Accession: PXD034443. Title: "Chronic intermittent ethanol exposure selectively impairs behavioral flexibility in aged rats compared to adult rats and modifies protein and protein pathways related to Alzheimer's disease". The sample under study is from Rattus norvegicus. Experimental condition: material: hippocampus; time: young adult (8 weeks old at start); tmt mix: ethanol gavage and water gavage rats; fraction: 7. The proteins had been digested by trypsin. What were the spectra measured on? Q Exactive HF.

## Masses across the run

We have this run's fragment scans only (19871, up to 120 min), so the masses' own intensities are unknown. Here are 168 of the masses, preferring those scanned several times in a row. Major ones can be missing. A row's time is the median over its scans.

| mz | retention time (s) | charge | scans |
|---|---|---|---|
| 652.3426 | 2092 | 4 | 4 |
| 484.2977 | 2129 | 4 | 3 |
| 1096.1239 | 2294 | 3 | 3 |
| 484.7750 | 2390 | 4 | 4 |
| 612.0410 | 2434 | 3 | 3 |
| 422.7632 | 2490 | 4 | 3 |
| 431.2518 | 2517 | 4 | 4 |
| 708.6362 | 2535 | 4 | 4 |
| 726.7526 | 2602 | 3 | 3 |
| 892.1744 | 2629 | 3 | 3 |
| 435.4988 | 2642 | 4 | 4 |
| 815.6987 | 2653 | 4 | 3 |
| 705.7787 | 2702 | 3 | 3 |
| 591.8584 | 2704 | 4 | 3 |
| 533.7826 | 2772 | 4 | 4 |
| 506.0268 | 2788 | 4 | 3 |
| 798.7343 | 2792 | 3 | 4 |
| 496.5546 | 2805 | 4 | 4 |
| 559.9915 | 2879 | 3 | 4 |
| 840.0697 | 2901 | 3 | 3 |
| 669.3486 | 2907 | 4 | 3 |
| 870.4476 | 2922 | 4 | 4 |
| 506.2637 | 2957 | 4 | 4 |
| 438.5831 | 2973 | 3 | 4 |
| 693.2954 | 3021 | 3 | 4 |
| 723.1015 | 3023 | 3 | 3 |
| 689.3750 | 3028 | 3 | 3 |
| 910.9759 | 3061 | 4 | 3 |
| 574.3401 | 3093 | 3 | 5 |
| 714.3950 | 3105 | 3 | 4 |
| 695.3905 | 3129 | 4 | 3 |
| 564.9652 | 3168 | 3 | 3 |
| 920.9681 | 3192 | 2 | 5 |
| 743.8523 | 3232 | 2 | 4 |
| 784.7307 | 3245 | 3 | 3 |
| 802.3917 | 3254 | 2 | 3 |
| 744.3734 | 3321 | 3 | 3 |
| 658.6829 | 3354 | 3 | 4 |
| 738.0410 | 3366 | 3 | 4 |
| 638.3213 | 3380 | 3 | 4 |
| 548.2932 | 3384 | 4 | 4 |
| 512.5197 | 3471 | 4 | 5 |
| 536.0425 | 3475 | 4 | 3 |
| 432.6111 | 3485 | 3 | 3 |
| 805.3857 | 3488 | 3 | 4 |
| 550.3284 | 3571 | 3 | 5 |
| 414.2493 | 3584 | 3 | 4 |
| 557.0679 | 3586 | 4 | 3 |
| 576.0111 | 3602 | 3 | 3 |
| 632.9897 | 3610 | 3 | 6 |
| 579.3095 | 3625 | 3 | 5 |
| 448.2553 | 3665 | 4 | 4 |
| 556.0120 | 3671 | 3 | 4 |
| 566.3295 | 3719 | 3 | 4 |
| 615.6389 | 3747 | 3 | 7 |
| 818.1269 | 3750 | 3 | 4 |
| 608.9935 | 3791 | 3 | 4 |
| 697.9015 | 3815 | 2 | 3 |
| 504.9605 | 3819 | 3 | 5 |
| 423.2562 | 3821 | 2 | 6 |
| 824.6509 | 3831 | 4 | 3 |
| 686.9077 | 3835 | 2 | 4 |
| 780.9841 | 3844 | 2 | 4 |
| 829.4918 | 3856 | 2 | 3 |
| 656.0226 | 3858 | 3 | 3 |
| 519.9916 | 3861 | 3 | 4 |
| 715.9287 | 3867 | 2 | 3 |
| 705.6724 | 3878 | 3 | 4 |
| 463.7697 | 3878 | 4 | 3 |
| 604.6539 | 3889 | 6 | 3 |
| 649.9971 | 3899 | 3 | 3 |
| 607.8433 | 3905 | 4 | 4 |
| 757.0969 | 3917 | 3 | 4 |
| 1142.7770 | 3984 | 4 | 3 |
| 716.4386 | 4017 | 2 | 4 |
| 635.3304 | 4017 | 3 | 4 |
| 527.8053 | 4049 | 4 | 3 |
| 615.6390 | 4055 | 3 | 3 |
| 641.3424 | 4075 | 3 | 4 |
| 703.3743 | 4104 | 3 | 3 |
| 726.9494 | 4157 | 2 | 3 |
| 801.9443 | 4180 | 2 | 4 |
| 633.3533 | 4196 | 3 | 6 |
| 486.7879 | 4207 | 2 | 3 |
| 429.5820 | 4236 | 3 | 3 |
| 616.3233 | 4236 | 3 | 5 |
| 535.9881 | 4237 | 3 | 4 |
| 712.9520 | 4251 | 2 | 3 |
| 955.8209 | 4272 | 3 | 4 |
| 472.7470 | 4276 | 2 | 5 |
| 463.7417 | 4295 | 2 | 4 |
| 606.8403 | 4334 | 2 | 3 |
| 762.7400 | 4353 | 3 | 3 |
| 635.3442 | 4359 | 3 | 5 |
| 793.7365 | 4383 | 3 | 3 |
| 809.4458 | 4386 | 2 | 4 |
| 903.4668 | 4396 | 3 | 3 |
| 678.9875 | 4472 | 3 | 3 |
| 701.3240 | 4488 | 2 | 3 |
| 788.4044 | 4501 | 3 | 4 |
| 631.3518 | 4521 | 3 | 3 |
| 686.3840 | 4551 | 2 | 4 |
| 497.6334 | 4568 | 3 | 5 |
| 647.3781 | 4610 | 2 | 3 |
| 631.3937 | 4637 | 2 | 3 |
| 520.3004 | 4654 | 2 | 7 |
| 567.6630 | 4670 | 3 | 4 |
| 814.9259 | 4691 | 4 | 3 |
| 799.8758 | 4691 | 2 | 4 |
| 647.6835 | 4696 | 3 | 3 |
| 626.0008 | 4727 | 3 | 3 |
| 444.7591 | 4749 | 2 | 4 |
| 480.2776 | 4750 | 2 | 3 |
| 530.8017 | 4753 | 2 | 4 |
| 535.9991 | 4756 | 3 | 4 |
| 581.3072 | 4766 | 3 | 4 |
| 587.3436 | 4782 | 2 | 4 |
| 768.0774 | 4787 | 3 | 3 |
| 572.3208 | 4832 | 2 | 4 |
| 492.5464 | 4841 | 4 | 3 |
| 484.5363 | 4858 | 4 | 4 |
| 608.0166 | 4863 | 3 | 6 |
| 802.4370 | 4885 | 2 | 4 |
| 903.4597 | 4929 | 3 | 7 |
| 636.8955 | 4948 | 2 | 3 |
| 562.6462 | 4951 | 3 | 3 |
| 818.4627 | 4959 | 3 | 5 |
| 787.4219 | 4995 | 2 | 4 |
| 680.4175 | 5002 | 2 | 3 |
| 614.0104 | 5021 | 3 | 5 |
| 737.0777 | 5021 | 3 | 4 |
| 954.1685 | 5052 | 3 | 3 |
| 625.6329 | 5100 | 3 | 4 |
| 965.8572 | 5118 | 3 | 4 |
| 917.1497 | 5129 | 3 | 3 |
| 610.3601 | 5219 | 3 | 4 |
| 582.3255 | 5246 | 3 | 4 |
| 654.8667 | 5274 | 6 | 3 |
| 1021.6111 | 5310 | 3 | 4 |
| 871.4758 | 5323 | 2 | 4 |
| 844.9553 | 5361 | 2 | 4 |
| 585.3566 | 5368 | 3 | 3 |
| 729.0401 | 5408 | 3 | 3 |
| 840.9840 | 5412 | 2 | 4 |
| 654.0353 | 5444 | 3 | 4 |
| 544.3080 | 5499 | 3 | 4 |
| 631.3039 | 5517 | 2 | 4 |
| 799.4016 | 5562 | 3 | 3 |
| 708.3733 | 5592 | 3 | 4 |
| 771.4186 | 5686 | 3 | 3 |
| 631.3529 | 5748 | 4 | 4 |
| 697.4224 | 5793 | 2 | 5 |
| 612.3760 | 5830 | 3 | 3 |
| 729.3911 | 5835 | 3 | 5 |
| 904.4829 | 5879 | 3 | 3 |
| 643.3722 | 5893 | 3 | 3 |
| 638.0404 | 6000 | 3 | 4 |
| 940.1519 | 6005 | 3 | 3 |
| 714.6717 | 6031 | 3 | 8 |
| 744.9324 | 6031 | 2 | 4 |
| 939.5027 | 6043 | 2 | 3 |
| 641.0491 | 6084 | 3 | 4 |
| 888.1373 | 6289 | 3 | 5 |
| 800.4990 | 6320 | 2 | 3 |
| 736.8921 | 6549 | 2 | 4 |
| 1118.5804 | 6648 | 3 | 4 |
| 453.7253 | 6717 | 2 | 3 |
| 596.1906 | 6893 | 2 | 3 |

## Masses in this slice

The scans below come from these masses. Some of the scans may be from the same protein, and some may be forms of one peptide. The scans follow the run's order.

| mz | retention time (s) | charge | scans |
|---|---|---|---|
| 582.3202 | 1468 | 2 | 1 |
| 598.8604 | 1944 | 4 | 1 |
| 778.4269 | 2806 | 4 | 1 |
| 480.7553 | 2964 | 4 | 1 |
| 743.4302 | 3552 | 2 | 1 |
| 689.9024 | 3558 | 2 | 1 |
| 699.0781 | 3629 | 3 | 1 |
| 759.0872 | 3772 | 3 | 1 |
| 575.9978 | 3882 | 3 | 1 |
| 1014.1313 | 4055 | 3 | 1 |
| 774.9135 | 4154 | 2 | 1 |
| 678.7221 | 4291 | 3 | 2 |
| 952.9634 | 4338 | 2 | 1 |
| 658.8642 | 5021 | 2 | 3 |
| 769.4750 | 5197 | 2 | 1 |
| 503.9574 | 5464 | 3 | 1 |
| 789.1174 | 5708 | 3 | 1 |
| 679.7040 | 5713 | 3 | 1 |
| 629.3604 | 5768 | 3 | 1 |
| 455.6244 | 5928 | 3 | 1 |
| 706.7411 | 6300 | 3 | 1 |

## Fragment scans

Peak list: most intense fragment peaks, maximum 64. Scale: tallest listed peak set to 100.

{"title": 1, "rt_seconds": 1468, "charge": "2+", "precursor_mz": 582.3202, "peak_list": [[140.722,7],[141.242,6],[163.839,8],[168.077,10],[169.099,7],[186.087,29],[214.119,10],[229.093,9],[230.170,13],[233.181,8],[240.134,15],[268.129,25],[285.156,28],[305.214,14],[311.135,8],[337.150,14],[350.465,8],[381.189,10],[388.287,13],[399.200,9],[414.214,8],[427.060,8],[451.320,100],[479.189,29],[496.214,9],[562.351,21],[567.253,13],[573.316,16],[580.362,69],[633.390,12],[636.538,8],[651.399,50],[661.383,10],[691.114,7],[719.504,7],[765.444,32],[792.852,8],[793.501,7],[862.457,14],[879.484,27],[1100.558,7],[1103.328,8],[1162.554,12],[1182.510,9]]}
Peak annotations:
- 451.320: y1
- 580.362: y2
- 651.399: y3
- 765.444: y4
- 879.484: y5
- 186.087: b2
- 285.156: b3
- 399.200: b4
- 562.351: y2-H2O
- 633.390: y3-H2O
- 862.457: y5-NH3
- 168.077: b2-H2O
- 268.129: b3-NH3
- 381.189: b4-H2O
- 496.214: b5-NH3
- 567.253: b6-NH3
- 573.316: precursor-H2O 2+
- 214.119: internal-VN
- 229.093: internal-NN
- 305.214: whole tag
Assignment: QGVNNAEK[TMTpro] [very strong, 99%]
Source protein: Glutaminase kidney isoform, mitochondrial (Gls, P13264)

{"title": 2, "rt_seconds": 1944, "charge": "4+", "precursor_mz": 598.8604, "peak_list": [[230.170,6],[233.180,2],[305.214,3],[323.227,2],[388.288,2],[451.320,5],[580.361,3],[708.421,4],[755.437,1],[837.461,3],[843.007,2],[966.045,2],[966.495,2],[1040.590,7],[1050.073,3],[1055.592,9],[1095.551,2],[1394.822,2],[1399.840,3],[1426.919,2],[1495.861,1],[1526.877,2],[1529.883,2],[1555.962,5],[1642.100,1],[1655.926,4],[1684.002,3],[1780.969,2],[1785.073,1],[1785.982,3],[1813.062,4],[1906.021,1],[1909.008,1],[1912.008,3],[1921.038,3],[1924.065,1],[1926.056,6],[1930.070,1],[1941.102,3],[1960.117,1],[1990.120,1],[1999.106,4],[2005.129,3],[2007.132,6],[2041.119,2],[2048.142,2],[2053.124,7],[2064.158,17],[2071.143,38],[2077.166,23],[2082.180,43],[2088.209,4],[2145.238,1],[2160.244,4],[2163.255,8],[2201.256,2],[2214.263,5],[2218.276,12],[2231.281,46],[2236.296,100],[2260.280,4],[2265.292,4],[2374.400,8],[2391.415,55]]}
Peak annotations:
- 451.320: y1
- 580.361: y2
- 708.421: y3
- 837.461: y4
- 1095.551: y6
- 1426.919: b4
- 1555.962: b5
- 843.007: b6 2+
- 1813.062: b7
- 1785.073: a7
- 305.214: whole tag
Assignment: [TMTpro]-K[TMTpro]K[TMTpro]QEEEQEK[TMTpro] [strong, 90%]
Source protein: RNA polymerase-associated protein RTF1 homolog (Rtf1, A0A8I6AGX2)

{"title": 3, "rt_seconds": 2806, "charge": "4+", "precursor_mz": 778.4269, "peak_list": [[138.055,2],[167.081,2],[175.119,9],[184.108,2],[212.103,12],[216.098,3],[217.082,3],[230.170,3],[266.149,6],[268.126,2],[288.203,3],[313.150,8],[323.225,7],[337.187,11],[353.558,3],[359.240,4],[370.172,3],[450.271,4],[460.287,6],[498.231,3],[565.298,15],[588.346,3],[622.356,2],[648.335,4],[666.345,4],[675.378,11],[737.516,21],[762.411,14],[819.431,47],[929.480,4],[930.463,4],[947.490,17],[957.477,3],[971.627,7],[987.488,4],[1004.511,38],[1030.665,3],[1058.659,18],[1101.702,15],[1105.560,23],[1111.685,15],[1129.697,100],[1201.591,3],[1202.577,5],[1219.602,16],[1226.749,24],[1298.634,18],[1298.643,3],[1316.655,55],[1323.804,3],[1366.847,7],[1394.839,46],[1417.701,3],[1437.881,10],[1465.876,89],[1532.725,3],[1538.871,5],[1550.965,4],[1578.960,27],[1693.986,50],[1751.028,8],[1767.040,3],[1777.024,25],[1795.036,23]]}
Peak annotations:
- 175.119: y1
- 288.203: y2
- 359.240: y3
- 460.287: y4
- 588.346: y5
- 675.378: y6
- 762.411: y7
- 819.431: y8
- 947.490: y9
- 1004.511: y10
- 1105.560: y11
- 1219.602: y12
- 1316.655: y13
- 1417.701: y14
- 1532.725: y15
- 737.516: b1
- 971.627: b3
- 1058.659: b4
- 353.558: b4 3+
- 1129.697: b5
- 1226.749: b6
- 1323.804: b7
- 1394.839: b8
- 1465.876: b9
- 1578.960: b10
- 1693.986: b11
- 1795.036: b12
- 929.480: y9-H2O
- 930.463: y9-NH3
- 987.488: y10-NH3
- 1201.591: y12-H2O
- 1202.577: y12-NH3
- 1298.643: y13-H2O
- 1111.685: b5-H2O
- 1777.024: b12-H2O
- 1030.665: a4
- 1101.702: a5
- 1366.847: a8
- 1437.881: a9
- 1550.965: a10
- 1767.040: a12
- 184.108: internal-PN-CO
- 212.103: internal-PN
- 216.098: internal-NT
- 217.082: internal-DT
- 266.149: internal-APP
- 313.150: internal-TPN
- 337.187: internal-APPA
- 370.172: internal-PNTG
- 450.271: internal-PPAAI
- 498.231: internal-PNTGQ
- 565.298: internal-PPAAID
Assignment: [TMTpro]-K[TMTpro]PHSAPPAAIDTPNTGQGSSQTALR [very strong, 99%]
Source protein: Family with sequence similarity 124 member A (Fam124a, A0A0G2JV50)

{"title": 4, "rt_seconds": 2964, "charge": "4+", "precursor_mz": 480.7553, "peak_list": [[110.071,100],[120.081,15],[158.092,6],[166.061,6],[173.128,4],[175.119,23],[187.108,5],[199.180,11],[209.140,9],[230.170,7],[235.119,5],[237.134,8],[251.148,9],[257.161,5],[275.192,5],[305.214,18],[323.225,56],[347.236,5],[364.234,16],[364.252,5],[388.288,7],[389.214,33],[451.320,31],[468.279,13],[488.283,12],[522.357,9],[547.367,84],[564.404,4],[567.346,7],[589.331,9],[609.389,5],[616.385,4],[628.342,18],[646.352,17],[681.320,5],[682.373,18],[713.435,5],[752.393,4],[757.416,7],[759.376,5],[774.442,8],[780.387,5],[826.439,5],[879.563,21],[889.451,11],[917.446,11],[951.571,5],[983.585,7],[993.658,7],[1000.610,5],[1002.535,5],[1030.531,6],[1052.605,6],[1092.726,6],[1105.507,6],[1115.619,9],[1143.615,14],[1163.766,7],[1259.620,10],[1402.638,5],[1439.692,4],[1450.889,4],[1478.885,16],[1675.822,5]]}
Peak annotations:
- 175.119: y1
- 389.214: y3
- 488.283: y4
- 589.331: y5
- 646.352: y6
- 983.585: b6
- 1143.615: b7
- 158.092: y1-NH3
- 257.161: y2-NH3
- 628.342: y6-H2O
- 759.376: y7-H2O
- 1115.619: a7
- 110.071: imm(H)
- 305.214: whole tag
Assignment: [TMTpro]-LLHVSEC[Carbamidomethyl]MGTVDVR [very strong, 99%]
Source protein: Sodium/calcium exchanger 2 (Slc8a2, P48768)

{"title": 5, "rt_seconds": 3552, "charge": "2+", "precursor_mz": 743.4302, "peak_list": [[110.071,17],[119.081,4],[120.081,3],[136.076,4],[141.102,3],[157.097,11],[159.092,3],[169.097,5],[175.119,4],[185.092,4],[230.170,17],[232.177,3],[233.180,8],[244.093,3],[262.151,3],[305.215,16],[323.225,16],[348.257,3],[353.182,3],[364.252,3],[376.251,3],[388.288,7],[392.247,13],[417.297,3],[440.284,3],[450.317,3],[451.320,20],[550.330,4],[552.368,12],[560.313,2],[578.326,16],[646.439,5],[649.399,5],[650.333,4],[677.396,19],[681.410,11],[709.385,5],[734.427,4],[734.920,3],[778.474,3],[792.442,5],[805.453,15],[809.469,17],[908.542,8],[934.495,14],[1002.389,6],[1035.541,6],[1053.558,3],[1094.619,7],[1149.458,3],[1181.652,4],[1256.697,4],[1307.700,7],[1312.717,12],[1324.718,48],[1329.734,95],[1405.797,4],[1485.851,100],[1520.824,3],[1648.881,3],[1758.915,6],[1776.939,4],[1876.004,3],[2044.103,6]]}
Peak annotations:
- 451.320: y1
- 552.368: y2
- 681.410: y3
- 809.469: y4
- 908.542: y5
- 1094.619: y6
- 392.247: b1
- 578.326: b2
- 677.396: b3
- 805.453: b4
- 934.495: b5
- 1035.541: b6
- 792.442: y4-NH3
- 560.313: b2-H2O
- 364.252: a1
- 550.330: a2
- 649.399: a3
- 734.427: precursor-H2O 2+
- 734.920: precursor-NH3 2+
- 1485.851: precursor
- 159.092: imm(W)
- 305.215: whole tag
Assignment: [TMTpro]-SWVQETK[TMTpro] [very strong, 99%]
Source protein: Spectrin repeat containing nuclear envelope protein 1 (Syne1, A0ABK0LEP2)

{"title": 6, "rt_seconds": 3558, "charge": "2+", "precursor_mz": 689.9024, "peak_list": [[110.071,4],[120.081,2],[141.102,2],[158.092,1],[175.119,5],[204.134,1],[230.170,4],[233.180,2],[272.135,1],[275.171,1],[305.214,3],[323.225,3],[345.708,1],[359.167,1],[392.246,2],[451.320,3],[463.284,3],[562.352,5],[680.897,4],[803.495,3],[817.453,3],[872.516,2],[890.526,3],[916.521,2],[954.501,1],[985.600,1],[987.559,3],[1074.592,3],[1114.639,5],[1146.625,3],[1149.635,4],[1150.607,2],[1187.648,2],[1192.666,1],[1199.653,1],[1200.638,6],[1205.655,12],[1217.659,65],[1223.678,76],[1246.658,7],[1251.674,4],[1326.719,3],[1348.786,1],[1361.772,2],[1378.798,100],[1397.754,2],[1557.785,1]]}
Peak annotations:
- 175.119: y1
- 817.453: y7
- 916.521: y8
- 987.559: y9
- 392.246: b1
- 463.284: b2
- 562.352: b3
- 803.495: b5
- 890.526: b6
- 158.092: y1-NH3
- 272.135: y2-NH3
- 359.167: y3-NH3
- 872.516: b6-H2O
- 985.600: b7-H2O
- 680.897: precursor-H2O 2+
- 1378.798: precursor
- 305.214: whole tag
Assignment: [TMTpro]-SAVQLSLSNR [strong, 90%]
Source protein: Prostaglandin E synthase 2 (Ptges2, D4AE56)

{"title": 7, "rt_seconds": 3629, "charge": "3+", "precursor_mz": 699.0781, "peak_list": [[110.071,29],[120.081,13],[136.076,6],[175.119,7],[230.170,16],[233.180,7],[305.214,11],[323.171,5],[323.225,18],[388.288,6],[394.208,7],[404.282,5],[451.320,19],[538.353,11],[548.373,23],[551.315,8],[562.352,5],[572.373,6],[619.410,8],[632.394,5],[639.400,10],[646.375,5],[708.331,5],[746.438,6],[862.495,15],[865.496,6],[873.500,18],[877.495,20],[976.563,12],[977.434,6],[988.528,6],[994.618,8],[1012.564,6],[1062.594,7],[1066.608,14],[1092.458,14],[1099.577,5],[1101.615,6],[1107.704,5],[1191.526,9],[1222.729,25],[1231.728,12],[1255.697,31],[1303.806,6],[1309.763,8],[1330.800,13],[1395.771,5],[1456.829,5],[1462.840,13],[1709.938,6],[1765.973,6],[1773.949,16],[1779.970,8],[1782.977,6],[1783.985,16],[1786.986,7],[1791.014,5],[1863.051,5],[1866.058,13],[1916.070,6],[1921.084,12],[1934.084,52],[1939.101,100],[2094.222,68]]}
Peak annotations:
- 451.320: y1
- 538.353: y2
- 639.400: y3
- 873.500: y5
- 988.528: y6
- 1101.615: y7
- 551.315: y7 2+
- 994.618: b3
- 1107.704: b4
- 1222.729: b5
- 1309.763: b6
- 1456.829: b7
- 646.375: b6-H2O 2+
- 120.081: imm(F)
- 305.214: whole tag
Assignment: [TMTpro]-QK[TMTpro]ELDSFTSK[TMTpro] [very strong, 99%]
Source protein: Spectrin repeat containing nuclear envelope protein 1 (Syne1, A0ABK0LEP2)

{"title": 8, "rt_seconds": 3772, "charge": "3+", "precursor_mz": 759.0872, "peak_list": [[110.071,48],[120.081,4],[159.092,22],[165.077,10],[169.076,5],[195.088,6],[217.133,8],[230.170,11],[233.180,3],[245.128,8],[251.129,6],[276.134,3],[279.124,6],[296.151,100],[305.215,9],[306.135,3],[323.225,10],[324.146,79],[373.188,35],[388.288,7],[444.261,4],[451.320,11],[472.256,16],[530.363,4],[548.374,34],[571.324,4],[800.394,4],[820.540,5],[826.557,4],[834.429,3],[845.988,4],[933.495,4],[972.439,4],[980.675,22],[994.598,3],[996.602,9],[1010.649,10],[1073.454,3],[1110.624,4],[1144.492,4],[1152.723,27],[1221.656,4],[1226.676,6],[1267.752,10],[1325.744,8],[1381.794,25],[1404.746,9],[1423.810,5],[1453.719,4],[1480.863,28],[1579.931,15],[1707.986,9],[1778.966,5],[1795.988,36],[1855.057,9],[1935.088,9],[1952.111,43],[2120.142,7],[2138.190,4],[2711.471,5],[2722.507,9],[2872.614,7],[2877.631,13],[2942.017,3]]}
Peak annotations:
- 451.320: y1
- 548.374: y2
- 980.675: y3
- 1152.723: y5
- 1267.752: y6
- 1381.794: y7
- 1480.863: y8
- 1579.931: y9
- 1707.986: y10
- 1855.057: y11
- 1952.111: y12
- 2138.190: y13
- 324.146: b2
- 530.363: y2-H2O
- 845.988: y10-NH3 2+
- 1935.088: y12-NH3
- 306.135: b2-H2O
- 296.151: a2
- 217.133: internal-PF-CO
- 245.128: internal-PF
- 276.134: internal-FQ
- 373.188: internal-PFQ
- 472.256: internal-PFQV
- 571.324: internal-PFQVV
- 110.071: imm(H)
- 120.081: imm(F)
- 159.092: imm(W)
- 305.215: whole tag
Assignment: HWPFQVVNDGDK[TMTpro]PK[TMTpro] [very strong, 99%]
Source protein: Heat shock 70 kDa protein 1B (Hspa1b, P0DMW1)

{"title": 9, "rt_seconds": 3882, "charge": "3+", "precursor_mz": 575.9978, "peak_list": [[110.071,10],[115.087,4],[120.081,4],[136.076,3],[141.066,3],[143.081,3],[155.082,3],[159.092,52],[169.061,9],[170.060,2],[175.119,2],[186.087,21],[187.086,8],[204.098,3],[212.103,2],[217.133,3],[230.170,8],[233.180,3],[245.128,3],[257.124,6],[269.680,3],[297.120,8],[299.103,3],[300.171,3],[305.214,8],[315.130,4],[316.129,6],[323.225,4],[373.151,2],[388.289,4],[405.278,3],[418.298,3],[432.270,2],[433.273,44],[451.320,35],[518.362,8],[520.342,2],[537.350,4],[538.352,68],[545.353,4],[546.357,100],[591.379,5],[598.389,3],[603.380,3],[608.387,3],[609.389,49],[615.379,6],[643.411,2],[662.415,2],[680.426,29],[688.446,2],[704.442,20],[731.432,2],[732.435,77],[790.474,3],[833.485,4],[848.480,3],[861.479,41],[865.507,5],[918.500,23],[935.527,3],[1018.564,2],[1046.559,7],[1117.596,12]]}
Peak annotations:
- 451.320: y1
- 538.352: y2
- 269.680: y2 2+
- 609.389: y3
- 680.426: y4
- 865.507: y6
- 433.273: b1
- 546.357: b2
- 732.435: b3
- 861.479: b4
- 918.500: b5
- 1046.559: b6
- 1117.596: b7
- 520.342: y2-H2O
- 591.379: y3-H2O
- 662.415: y4-H2O
- 790.474: y5-H2O
- 848.480: y6-NH3
- 405.278: a1
- 518.362: a2
- 704.442: a3
- 833.485: a4
- 1018.564: a6
- 115.087: internal-AA-CO
- 143.081: internal-AA
- 186.087: internal-GQ
- 257.124: internal-GQA
- 297.120: internal-EGQ-H2O
- 300.171: internal-LW
- 315.130: internal-EGQ
- 316.129: internal-WE
- 373.151: internal-WEG
- 159.092: imm(W)
- 305.214: whole tag
Assignment: [TMTpro]-QLWEGQAASK[TMTpro] [very strong, 99%]
Source protein: Spectrin repeat containing nuclear envelope protein 1 (Syne1, A0ABK0LEP2)

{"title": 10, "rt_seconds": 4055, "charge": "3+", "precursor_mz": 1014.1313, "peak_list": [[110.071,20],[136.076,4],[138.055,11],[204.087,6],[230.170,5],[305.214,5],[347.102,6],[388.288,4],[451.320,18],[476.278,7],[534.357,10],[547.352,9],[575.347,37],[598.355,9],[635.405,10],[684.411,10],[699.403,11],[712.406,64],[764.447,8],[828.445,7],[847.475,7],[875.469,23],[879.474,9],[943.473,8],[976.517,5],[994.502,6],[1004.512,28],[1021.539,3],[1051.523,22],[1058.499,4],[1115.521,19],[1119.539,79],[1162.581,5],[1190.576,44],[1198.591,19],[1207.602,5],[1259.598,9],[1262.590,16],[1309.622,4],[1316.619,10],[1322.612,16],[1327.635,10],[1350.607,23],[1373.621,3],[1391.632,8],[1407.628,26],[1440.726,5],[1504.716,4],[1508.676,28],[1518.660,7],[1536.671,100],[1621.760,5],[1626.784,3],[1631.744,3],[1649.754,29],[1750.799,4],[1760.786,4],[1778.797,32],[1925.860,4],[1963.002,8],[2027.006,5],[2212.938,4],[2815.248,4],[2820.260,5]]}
Peak annotations:
- 451.320: y1
- 598.355: y2
- 699.403: y3
- 828.445: y4
- 943.473: y5
- 1058.499: y6
- 1115.521: y7
- 1262.590: y8
- 1391.632: y9
- 1504.716: y10
- 476.278: b3
- 575.347: b4
- 712.406: b5
- 875.469: b6
- 1004.512: b7
- 1119.539: b8
- 1190.576: b9
- 1350.607: b10
- 1407.628: b11
- 1536.671: b12
- 1649.754: b13
- 1778.797: b14
- 1925.860: b15
- 2212.938: b18
- 534.357: y2-CH4SO
- 635.405: y3-CH4SO
- 764.447: y4-CH4SO
- 879.474: y5-CH4SO
- 994.502: y6-CH4SO
- 1051.523: y7-CH4SO
- 1198.591: y8-CH4SO
- 1327.635: y9-CH4SO
- 1373.621: y9-H2O
- 1440.726: y10-CH4SO
- 1626.784: y12-CH4SO
- 1518.660: b12-H2O
- 1631.744: b13-H2O
- 1760.786: b14-H2O
- 547.352: a4
- 684.411: a5
- 847.475: a6
- 976.517: a7
- 1162.581: a9
- 1322.612: a10
- 1508.676: a12
- 1621.760: a13
- 1750.799: a14
- 347.102: internal-DAC[Carbamidomethyl]
- 110.071: imm(H)
- 136.076: imm(Y)
- 305.214: whole tag
Assignment: [TMTpro]-GGGVHYEDAC[Carbamidomethyl]GELEFGDDETM[Oxidation]K[TMTpro] [very strong, 99%]
Source protein: Sodium/calcium exchanger 2 (Slc8a2, P48768)

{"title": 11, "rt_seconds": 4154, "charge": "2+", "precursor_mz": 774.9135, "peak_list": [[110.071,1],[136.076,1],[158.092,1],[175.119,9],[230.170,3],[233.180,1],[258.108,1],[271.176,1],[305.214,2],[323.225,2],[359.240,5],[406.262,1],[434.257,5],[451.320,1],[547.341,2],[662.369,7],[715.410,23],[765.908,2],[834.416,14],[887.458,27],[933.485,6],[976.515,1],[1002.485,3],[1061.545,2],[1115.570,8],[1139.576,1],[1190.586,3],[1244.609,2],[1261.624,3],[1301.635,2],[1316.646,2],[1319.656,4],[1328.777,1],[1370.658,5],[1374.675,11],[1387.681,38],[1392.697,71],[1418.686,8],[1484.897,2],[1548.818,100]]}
Peak annotations:
- 175.119: y1
- 359.240: y3
- 715.410: y6
- 887.458: y8
- 1002.485: y9
- 1115.570: y10
- 434.257: b1
- 547.341: b2
- 662.369: b3
- 834.416: b5
- 933.485: b6
- 1061.545: b7
- 1190.586: b8
- 1261.624: b9
- 158.092: y1-NH3
- 271.176: y2-NH3
- 406.262: a1
- 765.908: precursor-H2O 2+
- 1548.818: precursor
- 305.214: whole tag
Assignment: [TMTpro]-ELDGDVQEALR [very strong, 99%]
Source protein: Spectrin repeat containing nuclear envelope protein 1 (Syne1, A0ABK0LEP2)

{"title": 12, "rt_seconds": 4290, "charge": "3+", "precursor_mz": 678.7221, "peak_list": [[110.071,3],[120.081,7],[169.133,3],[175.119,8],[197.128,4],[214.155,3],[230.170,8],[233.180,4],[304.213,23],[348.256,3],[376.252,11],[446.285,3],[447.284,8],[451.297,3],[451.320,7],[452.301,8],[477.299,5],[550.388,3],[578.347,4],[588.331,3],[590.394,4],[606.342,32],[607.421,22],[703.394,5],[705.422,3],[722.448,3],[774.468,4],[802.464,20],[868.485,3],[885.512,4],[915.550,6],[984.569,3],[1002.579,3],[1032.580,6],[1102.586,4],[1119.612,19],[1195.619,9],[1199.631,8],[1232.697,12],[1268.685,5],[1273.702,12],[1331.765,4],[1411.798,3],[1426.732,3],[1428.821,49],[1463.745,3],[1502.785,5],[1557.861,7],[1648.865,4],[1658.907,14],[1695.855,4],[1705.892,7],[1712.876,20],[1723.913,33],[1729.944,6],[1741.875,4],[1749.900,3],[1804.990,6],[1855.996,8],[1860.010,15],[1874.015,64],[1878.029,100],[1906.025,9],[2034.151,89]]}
Peak annotations:
- 175.119: y1
- 607.421: y2
- 304.213: y2 2+
- 722.448: y3
- 885.512: y4
- 1032.580: y5
- 1119.612: y6
- 1232.697: y7
- 1331.765: y8
- 1428.821: y9
- 1557.861: y10
- 1658.907: y11
- 376.252: b1
- 477.299: b2
- 606.342: b3
- 703.394: b4
- 802.464: b5
- 915.550: b6
- 1002.579: b7
- 590.394: y2-NH3
- 705.422: y3-NH3
- 868.485: y4-NH3
- 1102.586: y6-NH3
- 1411.798: y9-NH3
- 588.331: b3-H2O
- 984.569: b7-H2O
- 348.256: a1
- 578.347: a3
- 774.468: a5
- 2034.151: precursor
- 120.081: imm(F)
Assignment: [TMTpro]-ATEPVISFYDK[TMTpro]R [very strong, 99%]
Source protein: Adenylate kinase isoenzyme 1 (Ak1, P39069)

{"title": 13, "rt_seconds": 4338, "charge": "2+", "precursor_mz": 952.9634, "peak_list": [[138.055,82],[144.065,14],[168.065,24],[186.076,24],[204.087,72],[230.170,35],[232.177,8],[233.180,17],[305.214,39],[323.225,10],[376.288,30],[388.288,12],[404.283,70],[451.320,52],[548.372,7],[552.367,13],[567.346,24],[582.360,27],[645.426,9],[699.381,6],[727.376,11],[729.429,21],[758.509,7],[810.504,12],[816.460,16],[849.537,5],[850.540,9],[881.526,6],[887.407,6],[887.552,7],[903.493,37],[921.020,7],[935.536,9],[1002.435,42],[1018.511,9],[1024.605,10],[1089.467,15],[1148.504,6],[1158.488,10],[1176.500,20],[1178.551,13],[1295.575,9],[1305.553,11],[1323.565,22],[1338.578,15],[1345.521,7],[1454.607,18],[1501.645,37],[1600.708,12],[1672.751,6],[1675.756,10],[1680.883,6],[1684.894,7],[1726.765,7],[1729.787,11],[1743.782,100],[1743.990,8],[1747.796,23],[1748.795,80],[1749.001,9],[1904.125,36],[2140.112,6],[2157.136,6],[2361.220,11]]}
Peak annotations:
- 451.320: y1
- 582.360: y2
- 729.429: y3
- 816.460: y4
- 903.493: y5
- 1018.511: y6
- 1178.551: y7
- 1338.578: y8
- 1501.645: y9
- 404.283: b1
- 567.346: b2
- 727.376: b3
- 887.407: b4
- 1002.435: b5
- 1089.467: b6
- 1176.500: b7
- 1323.565: b8
- 1454.607: b9
- 1158.488: b7-H2O
- 1305.553: b8-H2O
- 376.288: a1
- 699.381: a3
- 1148.504: a7
- 1295.575: a8
- 305.214: whole tag
Assignment: [TMTpro]-VYC[Carbamidomethyl]C[Carbamidomethyl]DSSFMK[TMTpro] [very strong, 99%]
Source protein: mitogen-activated protein kinase kinase kinase (Map3k5, A0A8I6AEL0)

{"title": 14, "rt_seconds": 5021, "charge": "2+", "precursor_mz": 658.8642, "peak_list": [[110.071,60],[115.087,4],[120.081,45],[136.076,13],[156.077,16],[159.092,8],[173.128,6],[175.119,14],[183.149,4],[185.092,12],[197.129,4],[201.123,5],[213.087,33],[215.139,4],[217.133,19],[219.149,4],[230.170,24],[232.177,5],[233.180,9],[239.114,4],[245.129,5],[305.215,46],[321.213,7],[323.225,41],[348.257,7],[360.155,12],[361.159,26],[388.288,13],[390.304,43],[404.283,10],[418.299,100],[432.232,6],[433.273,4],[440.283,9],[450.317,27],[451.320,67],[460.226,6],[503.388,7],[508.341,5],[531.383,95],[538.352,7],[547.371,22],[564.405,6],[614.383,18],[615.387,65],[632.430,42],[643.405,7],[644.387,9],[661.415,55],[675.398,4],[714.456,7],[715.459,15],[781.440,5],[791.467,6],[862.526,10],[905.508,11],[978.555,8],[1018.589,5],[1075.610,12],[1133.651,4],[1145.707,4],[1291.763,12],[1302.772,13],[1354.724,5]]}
Peak annotations: none made
Assignment: none found

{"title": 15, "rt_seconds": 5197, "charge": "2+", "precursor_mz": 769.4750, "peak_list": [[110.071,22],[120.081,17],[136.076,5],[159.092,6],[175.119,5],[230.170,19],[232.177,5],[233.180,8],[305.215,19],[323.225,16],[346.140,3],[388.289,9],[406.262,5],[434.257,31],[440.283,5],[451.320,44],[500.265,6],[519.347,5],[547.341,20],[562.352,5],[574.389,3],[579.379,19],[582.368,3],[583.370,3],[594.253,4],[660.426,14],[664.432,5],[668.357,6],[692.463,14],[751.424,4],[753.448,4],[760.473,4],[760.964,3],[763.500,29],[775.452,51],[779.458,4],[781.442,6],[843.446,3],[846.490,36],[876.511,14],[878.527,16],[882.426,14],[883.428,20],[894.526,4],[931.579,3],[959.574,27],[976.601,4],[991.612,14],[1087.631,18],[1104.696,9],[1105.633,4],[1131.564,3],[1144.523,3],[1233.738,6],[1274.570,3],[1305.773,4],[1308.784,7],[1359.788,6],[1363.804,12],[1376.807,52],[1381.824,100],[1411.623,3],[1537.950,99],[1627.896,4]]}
Peak annotations:
- 451.320: y1
- 579.379: y2
- 692.463: y3
- 763.500: y4
- 878.527: y5
- 991.612: y6
- 1104.696: y7
- 434.257: b1
- 547.341: b2
- 660.426: b3
- 775.452: b4
- 846.490: b5
- 959.574: b6
- 1087.631: b7
- 562.352: y2-NH3
- 406.262: a1
- 519.347: a2
- 931.579: a6
- 760.473: precursor-H2O 2+
- 760.964: precursor-NH3 2+
- 1537.950: precursor
- 305.215: whole tag
Assignment: [TMTpro]-EILDALQK[TMTpro] [very strong, 99%]
Source protein: Spectrin repeat containing nuclear envelope protein 1 (Syne1, A0ABK0LEP2)

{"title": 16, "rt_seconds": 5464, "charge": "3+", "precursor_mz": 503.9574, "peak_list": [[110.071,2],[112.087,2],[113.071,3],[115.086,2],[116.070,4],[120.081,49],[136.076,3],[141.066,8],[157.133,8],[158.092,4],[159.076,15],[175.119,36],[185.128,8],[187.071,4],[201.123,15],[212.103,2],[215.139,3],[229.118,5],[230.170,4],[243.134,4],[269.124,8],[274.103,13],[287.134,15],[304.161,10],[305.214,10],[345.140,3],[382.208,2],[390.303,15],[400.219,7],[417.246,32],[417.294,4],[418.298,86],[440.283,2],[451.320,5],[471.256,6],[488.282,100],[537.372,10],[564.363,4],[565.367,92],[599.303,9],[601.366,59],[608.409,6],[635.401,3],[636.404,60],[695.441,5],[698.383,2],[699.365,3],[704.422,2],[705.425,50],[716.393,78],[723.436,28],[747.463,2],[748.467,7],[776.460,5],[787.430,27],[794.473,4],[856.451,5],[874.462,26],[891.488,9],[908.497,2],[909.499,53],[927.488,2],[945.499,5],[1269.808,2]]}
Peak annotations:
- 175.119: y1
- 304.161: y2
- 417.246: y3
- 488.282: y4
- 601.366: y5
- 716.393: y6
- 787.430: y7
- 874.462: y8
- 945.499: y9
- 418.298: b1
- 565.367: b2
- 636.404: b3
- 723.436: b4
- 794.473: b5
- 909.499: b6
- 158.092: y1-NH3
- 287.134: y2-NH3
- 400.219: y3-NH3
- 471.256: y4-NH3
- 698.383: y6-H2O
- 699.365: y6-NH3
- 856.451: y8-H2O
- 927.488: y9-H2O
- 705.425: b4-H2O
- 776.460: b5-H2O
- 891.488: b6-H2O
- 390.303: a1
- 537.372: a2
- 608.409: a3
- 695.441: a4
- 141.066: internal-AS-H2O
- 157.133: internal-IA-CO
- 159.076: internal-AS
- 185.128: internal-IA
- 187.071: internal-AD
- 201.123: internal-DI-CO
- 215.139: internal-LE-CO
- 229.118: internal-DI
- 243.134: internal-LE
- 274.103: internal-SAD
- 345.140: internal-ASAD
- 112.087: imm(R-NH3)
- 120.081: imm(F)
- 305.214: whole tag
Assignment: [TMTpro]-LFASADIALER [very strong, 99%]
Source protein: Gasdermin E (Gsdme, F1MAG0)

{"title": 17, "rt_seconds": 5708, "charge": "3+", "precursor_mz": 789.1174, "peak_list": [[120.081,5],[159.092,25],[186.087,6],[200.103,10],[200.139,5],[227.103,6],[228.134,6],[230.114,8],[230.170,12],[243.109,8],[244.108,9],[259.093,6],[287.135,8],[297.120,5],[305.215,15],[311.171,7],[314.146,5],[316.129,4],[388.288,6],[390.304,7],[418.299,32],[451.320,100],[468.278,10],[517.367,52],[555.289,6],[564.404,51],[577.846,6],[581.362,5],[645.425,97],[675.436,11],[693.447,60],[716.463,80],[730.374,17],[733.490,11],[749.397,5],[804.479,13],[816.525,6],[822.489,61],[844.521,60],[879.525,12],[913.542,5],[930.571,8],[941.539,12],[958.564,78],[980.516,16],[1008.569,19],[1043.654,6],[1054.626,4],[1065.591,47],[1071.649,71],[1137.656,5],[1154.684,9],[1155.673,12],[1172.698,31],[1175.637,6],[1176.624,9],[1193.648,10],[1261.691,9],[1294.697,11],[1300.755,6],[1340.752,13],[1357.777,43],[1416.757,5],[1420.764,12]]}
Peak annotations:
- 451.320: y1
- 564.404: y2
- 693.447: y3
- 822.489: y4
- 1008.569: y5
- 1065.591: y6
- 1193.648: y7
- 1294.697: y8
- 418.299: b1
- 517.367: b2
- 645.425: b3
- 716.463: b4
- 844.521: b5
- 958.564: b6
- 1071.649: b7
- 1172.698: b8
- 1300.755: b9
- 1357.777: b10
- 675.436: y3-H2O
- 804.479: y4-H2O
- 1175.637: y7-H2O
- 1176.624: y7-NH3
- 941.539: b6-NH3
- 1054.626: b7-NH3
- 1154.684: b8-H2O
- 1155.673: b8-NH3
- 1340.752: b10-NH3
- 390.304: a1
- 816.525: a5
- 930.571: a6
- 1043.654: a7
- 186.087: internal-QG
- 200.103: internal-QA
- 200.139: internal-VQ-CO
- 228.134: internal-VQ
- 230.114: internal-TQ
- 243.109: internal-QN
- 244.108: internal-GW
- 259.093: internal-EE
- 287.135: internal-TQG
- 314.146: internal-AQN
- 316.129: internal-WE
- 159.092: imm(W)
- 305.215: whole tag
Assignment: [TMTpro]-LVQAQNLTQGWEEIK[TMTpro] [very strong, 99%]
Source protein: Spectrin repeat containing nuclear envelope protein 1 (Syne1, A0ABK0LEP2)

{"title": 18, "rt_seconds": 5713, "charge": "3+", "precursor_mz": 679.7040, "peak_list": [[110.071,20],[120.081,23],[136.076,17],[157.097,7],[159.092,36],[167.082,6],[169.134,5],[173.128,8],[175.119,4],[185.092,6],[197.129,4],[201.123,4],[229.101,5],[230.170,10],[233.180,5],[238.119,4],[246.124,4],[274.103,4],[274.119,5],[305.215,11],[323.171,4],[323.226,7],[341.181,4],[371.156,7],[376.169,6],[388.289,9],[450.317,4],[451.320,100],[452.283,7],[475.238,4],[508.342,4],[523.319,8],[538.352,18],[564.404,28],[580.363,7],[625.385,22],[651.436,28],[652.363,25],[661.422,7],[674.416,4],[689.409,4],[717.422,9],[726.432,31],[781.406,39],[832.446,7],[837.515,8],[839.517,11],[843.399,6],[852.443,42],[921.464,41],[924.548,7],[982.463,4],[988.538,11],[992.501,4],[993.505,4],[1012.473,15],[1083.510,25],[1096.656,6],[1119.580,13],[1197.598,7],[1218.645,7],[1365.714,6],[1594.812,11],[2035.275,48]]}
Peak annotations:
- 451.320: y1
- 564.404: y2
- 651.436: y3
- 837.515: y4
- 924.548: y5
- 689.409: y10 2+
- 982.463: b10-H2O
- 341.181: internal-PVGS
- 159.092: imm(W)
- 305.215: whole tag
Assignment: VSWTGEPVGSISWSIK[TMTpro] [strong, 90%]
Source protein: Spermatogenesis-defective protein 39 homolog (Vipas39, Q5PQN6)

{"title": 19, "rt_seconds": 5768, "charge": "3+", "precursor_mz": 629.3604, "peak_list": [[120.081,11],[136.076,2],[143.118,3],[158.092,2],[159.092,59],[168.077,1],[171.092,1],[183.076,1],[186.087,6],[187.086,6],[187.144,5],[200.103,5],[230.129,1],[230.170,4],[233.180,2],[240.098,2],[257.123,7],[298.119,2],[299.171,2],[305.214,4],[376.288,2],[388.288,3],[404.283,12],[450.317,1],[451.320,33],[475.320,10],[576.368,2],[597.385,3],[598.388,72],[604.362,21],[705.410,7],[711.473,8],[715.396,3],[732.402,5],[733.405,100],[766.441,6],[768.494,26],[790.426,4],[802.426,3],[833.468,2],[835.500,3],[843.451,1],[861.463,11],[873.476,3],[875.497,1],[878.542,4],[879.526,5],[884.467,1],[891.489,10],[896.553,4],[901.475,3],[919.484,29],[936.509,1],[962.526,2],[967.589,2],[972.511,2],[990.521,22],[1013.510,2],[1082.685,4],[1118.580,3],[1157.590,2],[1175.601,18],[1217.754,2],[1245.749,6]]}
Peak annotations:
- 451.320: y1
- 598.388: y2
- 711.473: y3
- 768.494: y4
- 896.553: y5
- 967.589: y6
- 404.283: b1
- 475.320: b2
- 604.362: b3
- 733.405: b4
- 919.484: b5
- 990.521: b6
- 1118.580: b7
- 1175.601: b8
- 879.526: y5-NH3
- 715.396: b4-H2O
- 901.475: b5-H2O
- 972.511: b6-H2O
- 1157.590: b8-H2O
- 376.288: a1
- 576.368: a3
- 705.410: a4
- 891.489: a5
- 962.526: a6
- 158.092: internal-QG-CO
- 186.087: internal-QG
- 200.103: internal-AQ
- 257.123: internal-AQG
- 299.171: internal-QGI
- 120.081: imm(F)
- 159.092: imm(W)
- 305.214: whole tag
Assignment: [TMTpro]-VAEEWAQGIFK[TMTpro] [very strong, 99%]
Source protein: Argininosuccinate lyase (Asl, P20673)

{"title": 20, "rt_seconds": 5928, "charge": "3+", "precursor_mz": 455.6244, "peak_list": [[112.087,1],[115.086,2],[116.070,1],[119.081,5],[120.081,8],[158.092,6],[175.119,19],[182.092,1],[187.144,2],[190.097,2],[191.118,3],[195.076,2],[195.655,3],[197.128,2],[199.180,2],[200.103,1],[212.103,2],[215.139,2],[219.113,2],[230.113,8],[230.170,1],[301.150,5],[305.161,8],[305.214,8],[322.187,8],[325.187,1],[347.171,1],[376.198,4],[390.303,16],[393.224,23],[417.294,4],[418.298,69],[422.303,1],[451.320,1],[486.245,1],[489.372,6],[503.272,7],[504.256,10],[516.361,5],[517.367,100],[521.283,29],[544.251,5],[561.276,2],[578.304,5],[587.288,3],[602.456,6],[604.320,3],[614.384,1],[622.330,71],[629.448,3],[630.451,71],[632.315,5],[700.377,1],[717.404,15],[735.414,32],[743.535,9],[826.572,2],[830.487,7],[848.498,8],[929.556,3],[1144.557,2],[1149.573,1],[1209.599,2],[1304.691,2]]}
Peak annotations:
- 175.119: y1
- 322.187: y2
- 393.224: y3
- 521.283: y4
- 622.330: y5
- 735.414: y6
- 848.498: y7
- 418.298: b1
- 517.367: b2
- 630.451: b3
- 743.535: b4
- 158.092: y1-NH3
- 305.161: y2-NH3
- 376.198: y3-NH3
- 503.272: y4-H2O
- 504.256: y4-NH3
- 604.320: y5-H2O
- 717.404: y6-H2O
- 830.487: y7-H2O
- 929.556: y8-H2O
- 826.572: b5-H2O
- 390.303: a1
- 489.372: a2
- 602.456: a3
- 187.144: internal-LT-CO
- 191.118: internal-AF-CO
- 197.128: internal-LT-H2O
- 200.103: internal-QA
- 212.103: internal-TQ-H2O
- 215.139: internal-LT
- 219.113: internal-AF
- 230.113: internal-TQ
- 301.150: internal-TQA
- 347.171: internal-QAF
- 112.087: imm(R-NH3)
- 120.081: imm(F)
- 305.214: whole tag
Assignment: [TMTpro]-IVLLTQAFR [very strong, 99%]
Source protein: Glutaminase kidney isoform, mitochondrial (Gls, P13264) (or a close relative)

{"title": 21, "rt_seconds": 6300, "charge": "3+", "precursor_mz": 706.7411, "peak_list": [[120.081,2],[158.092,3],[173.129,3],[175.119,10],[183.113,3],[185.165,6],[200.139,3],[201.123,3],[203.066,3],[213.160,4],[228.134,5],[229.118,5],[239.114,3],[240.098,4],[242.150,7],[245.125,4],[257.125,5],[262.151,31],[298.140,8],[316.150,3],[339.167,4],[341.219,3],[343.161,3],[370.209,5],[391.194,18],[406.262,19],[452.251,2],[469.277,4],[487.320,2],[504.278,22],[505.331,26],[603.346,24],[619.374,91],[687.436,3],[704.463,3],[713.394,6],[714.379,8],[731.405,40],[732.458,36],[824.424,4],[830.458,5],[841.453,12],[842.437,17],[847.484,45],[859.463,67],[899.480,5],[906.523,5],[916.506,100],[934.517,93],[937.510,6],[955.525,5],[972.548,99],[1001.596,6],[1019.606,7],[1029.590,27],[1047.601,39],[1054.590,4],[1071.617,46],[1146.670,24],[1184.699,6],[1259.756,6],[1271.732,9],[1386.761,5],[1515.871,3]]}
Peak annotations:
- 175.119: y1
- 262.151: y2
- 391.194: y3
- 504.278: y4
- 603.346: y5
- 731.405: y6
- 859.463: y7
- 972.548: y8
- 1071.617: y9
- 1184.699: y10
- 1271.732: y11
- 1386.761: y12
- 406.262: b1
- 505.331: b2
- 619.374: b3
- 732.458: b4
- 847.484: b5
- 934.517: b6
- 1047.601: b7
- 1146.670: b8
- 1259.756: b9
- 1515.871: b11
- 158.092: y1-NH3
- 245.125: y2-NH3
- 713.394: y6-H2O
- 714.379: y6-NH3
- 841.453: y7-H2O
- 842.437: y7-NH3
- 955.525: y8-NH3
- 1054.590: y9-NH3
- 487.320: b2-H2O
- 830.458: b5-NH3
- 916.506: b6-H2O
- 1029.590: b7-H2O
- 704.463: a4
- 906.523: a6
- 1019.606: a7
- 173.129: internal-SL-CO
- 183.113: internal-SL-H2O
- 185.165: internal-LV-CO
- 200.139: internal-NL-CO
- 201.123: internal-SL
- 203.066: internal-DS
- 213.160: internal-LV
- 228.134: internal-NL
- 229.118: internal-LD
- 242.150: internal-LQ
- 257.125: internal-QQ
- 298.140: internal-LDS-H2O
- 316.150: internal-LDS
- 341.219: internal-VLQ
- 343.161: internal-NLD
- 370.209: internal-LQQ
- 469.277: internal-VLQQ
Assignment: [TMTpro]-TVNLDSLVLQQVLESR [very strong, 99%]
Source protein: Gasdermin E (Gsdme, F1MAG0)

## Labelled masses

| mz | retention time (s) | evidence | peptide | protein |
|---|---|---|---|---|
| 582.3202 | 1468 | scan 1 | QGVNNAEK[TMTpro] | Gls |
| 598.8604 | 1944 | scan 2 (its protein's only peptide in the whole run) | [TMTpro]-K[TMTpro]K[TMTpro]QEEEQEK[TMTpro] | Rtf1 (rests on one peptide) |
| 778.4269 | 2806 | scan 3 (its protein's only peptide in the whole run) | [TMTpro]-K[TMTpro]PHSAPPAAIDTPNTGQGSSQTALR | Fam124a (rests on one peptide) |
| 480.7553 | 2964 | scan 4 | [TMTpro]-LLHVSEC[Carbamidomethyl]MGTVDVR | Slc8a2 |
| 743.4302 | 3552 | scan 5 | [TMTpro]-SWVQETK[TMTpro] | Syne1 |
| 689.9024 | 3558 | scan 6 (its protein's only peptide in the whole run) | [TMTpro]-SAVQLSLSNR | Ptges2 (rests on one peptide) |
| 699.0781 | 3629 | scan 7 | [TMTpro]-QK[TMTpro]ELDSFTSK[TMTpro] | Syne1 |
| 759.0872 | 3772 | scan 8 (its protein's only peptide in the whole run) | HWPFQVVNDGDK[TMTpro]PK[TMTpro] | Hspa1b (rests on one peptide) |
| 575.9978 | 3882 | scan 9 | [TMTpro]-QLWEGQAASK[TMTpro] | Syne1 |
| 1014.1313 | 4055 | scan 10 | [TMTpro]-GGGVHYEDAC[Carbamidomethyl]GELEFGDDETM[Oxidation]K[TMTpro] | Slc8a2 |
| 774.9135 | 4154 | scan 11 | [TMTpro]-ELDGDVQEALR | Syne1 |
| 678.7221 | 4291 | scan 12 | [TMTpro]-ATEPVISFYDK[TMTpro]R | Ak1 |
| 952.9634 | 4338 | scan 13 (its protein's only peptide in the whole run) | [TMTpro]-VYC[Carbamidomethyl]C[Carbamidomethyl]DSSFMK[TMTpro] | Map3k5 (rests on one peptide) |
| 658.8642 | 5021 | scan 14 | no label | - |
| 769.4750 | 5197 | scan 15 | [TMTpro]-EILDALQK[TMTpro] | Syne1 |
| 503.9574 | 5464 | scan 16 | [TMTpro]-LFASADIALER | Gsdme |
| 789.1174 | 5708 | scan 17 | [TMTpro]-LVQAQNLTQGWEEIK[TMTpro] | Syne1 |
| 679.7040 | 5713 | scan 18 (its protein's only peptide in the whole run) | VSWTGEPVGSISWSIK[TMTpro] | Vipas39 (rests on one peptide) |
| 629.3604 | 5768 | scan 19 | [TMTpro]-VAEEWAQGIFK[TMTpro] | Asl |
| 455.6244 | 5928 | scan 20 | [TMTpro]-IVLLTQAFR | Gls (or a close relative) |
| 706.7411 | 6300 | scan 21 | [TMTpro]-TVNLDSLVLQQVLESR | Gsdme |

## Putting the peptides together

- Scans 1 and 20: 2 peptides of Glutaminase kidney isoform, mitochondrial (Gls, P13264). These scans cover residues 213-221 and 352-359 of its 674 residues. 1 of the peptides could also come from a close relative.
- Scans 4 and 10: 2 peptides of Sodium/calcium exchanger 2 (Slc8a2, P48768). These scans cover residues 531-544 and 568-589 of its 921 residues.
- Scans 5, 7, 9, 11, 15 and 17: 6 peptides of Spectrin repeat containing nuclear envelope protein 1 (Syne1, A0ABK0LEP2). These scans cover residues 2127-2136, 2992-2999, 3227-3236, 4110-4124, 4960-4970 and 5325-5331 of its 8820 residues.
- Scans 16 and 21: 2 peptides of Gasdermin E (Gsdme, F1MAG0). These scans cover residues 136-151 and 454-464 of its 513 residues.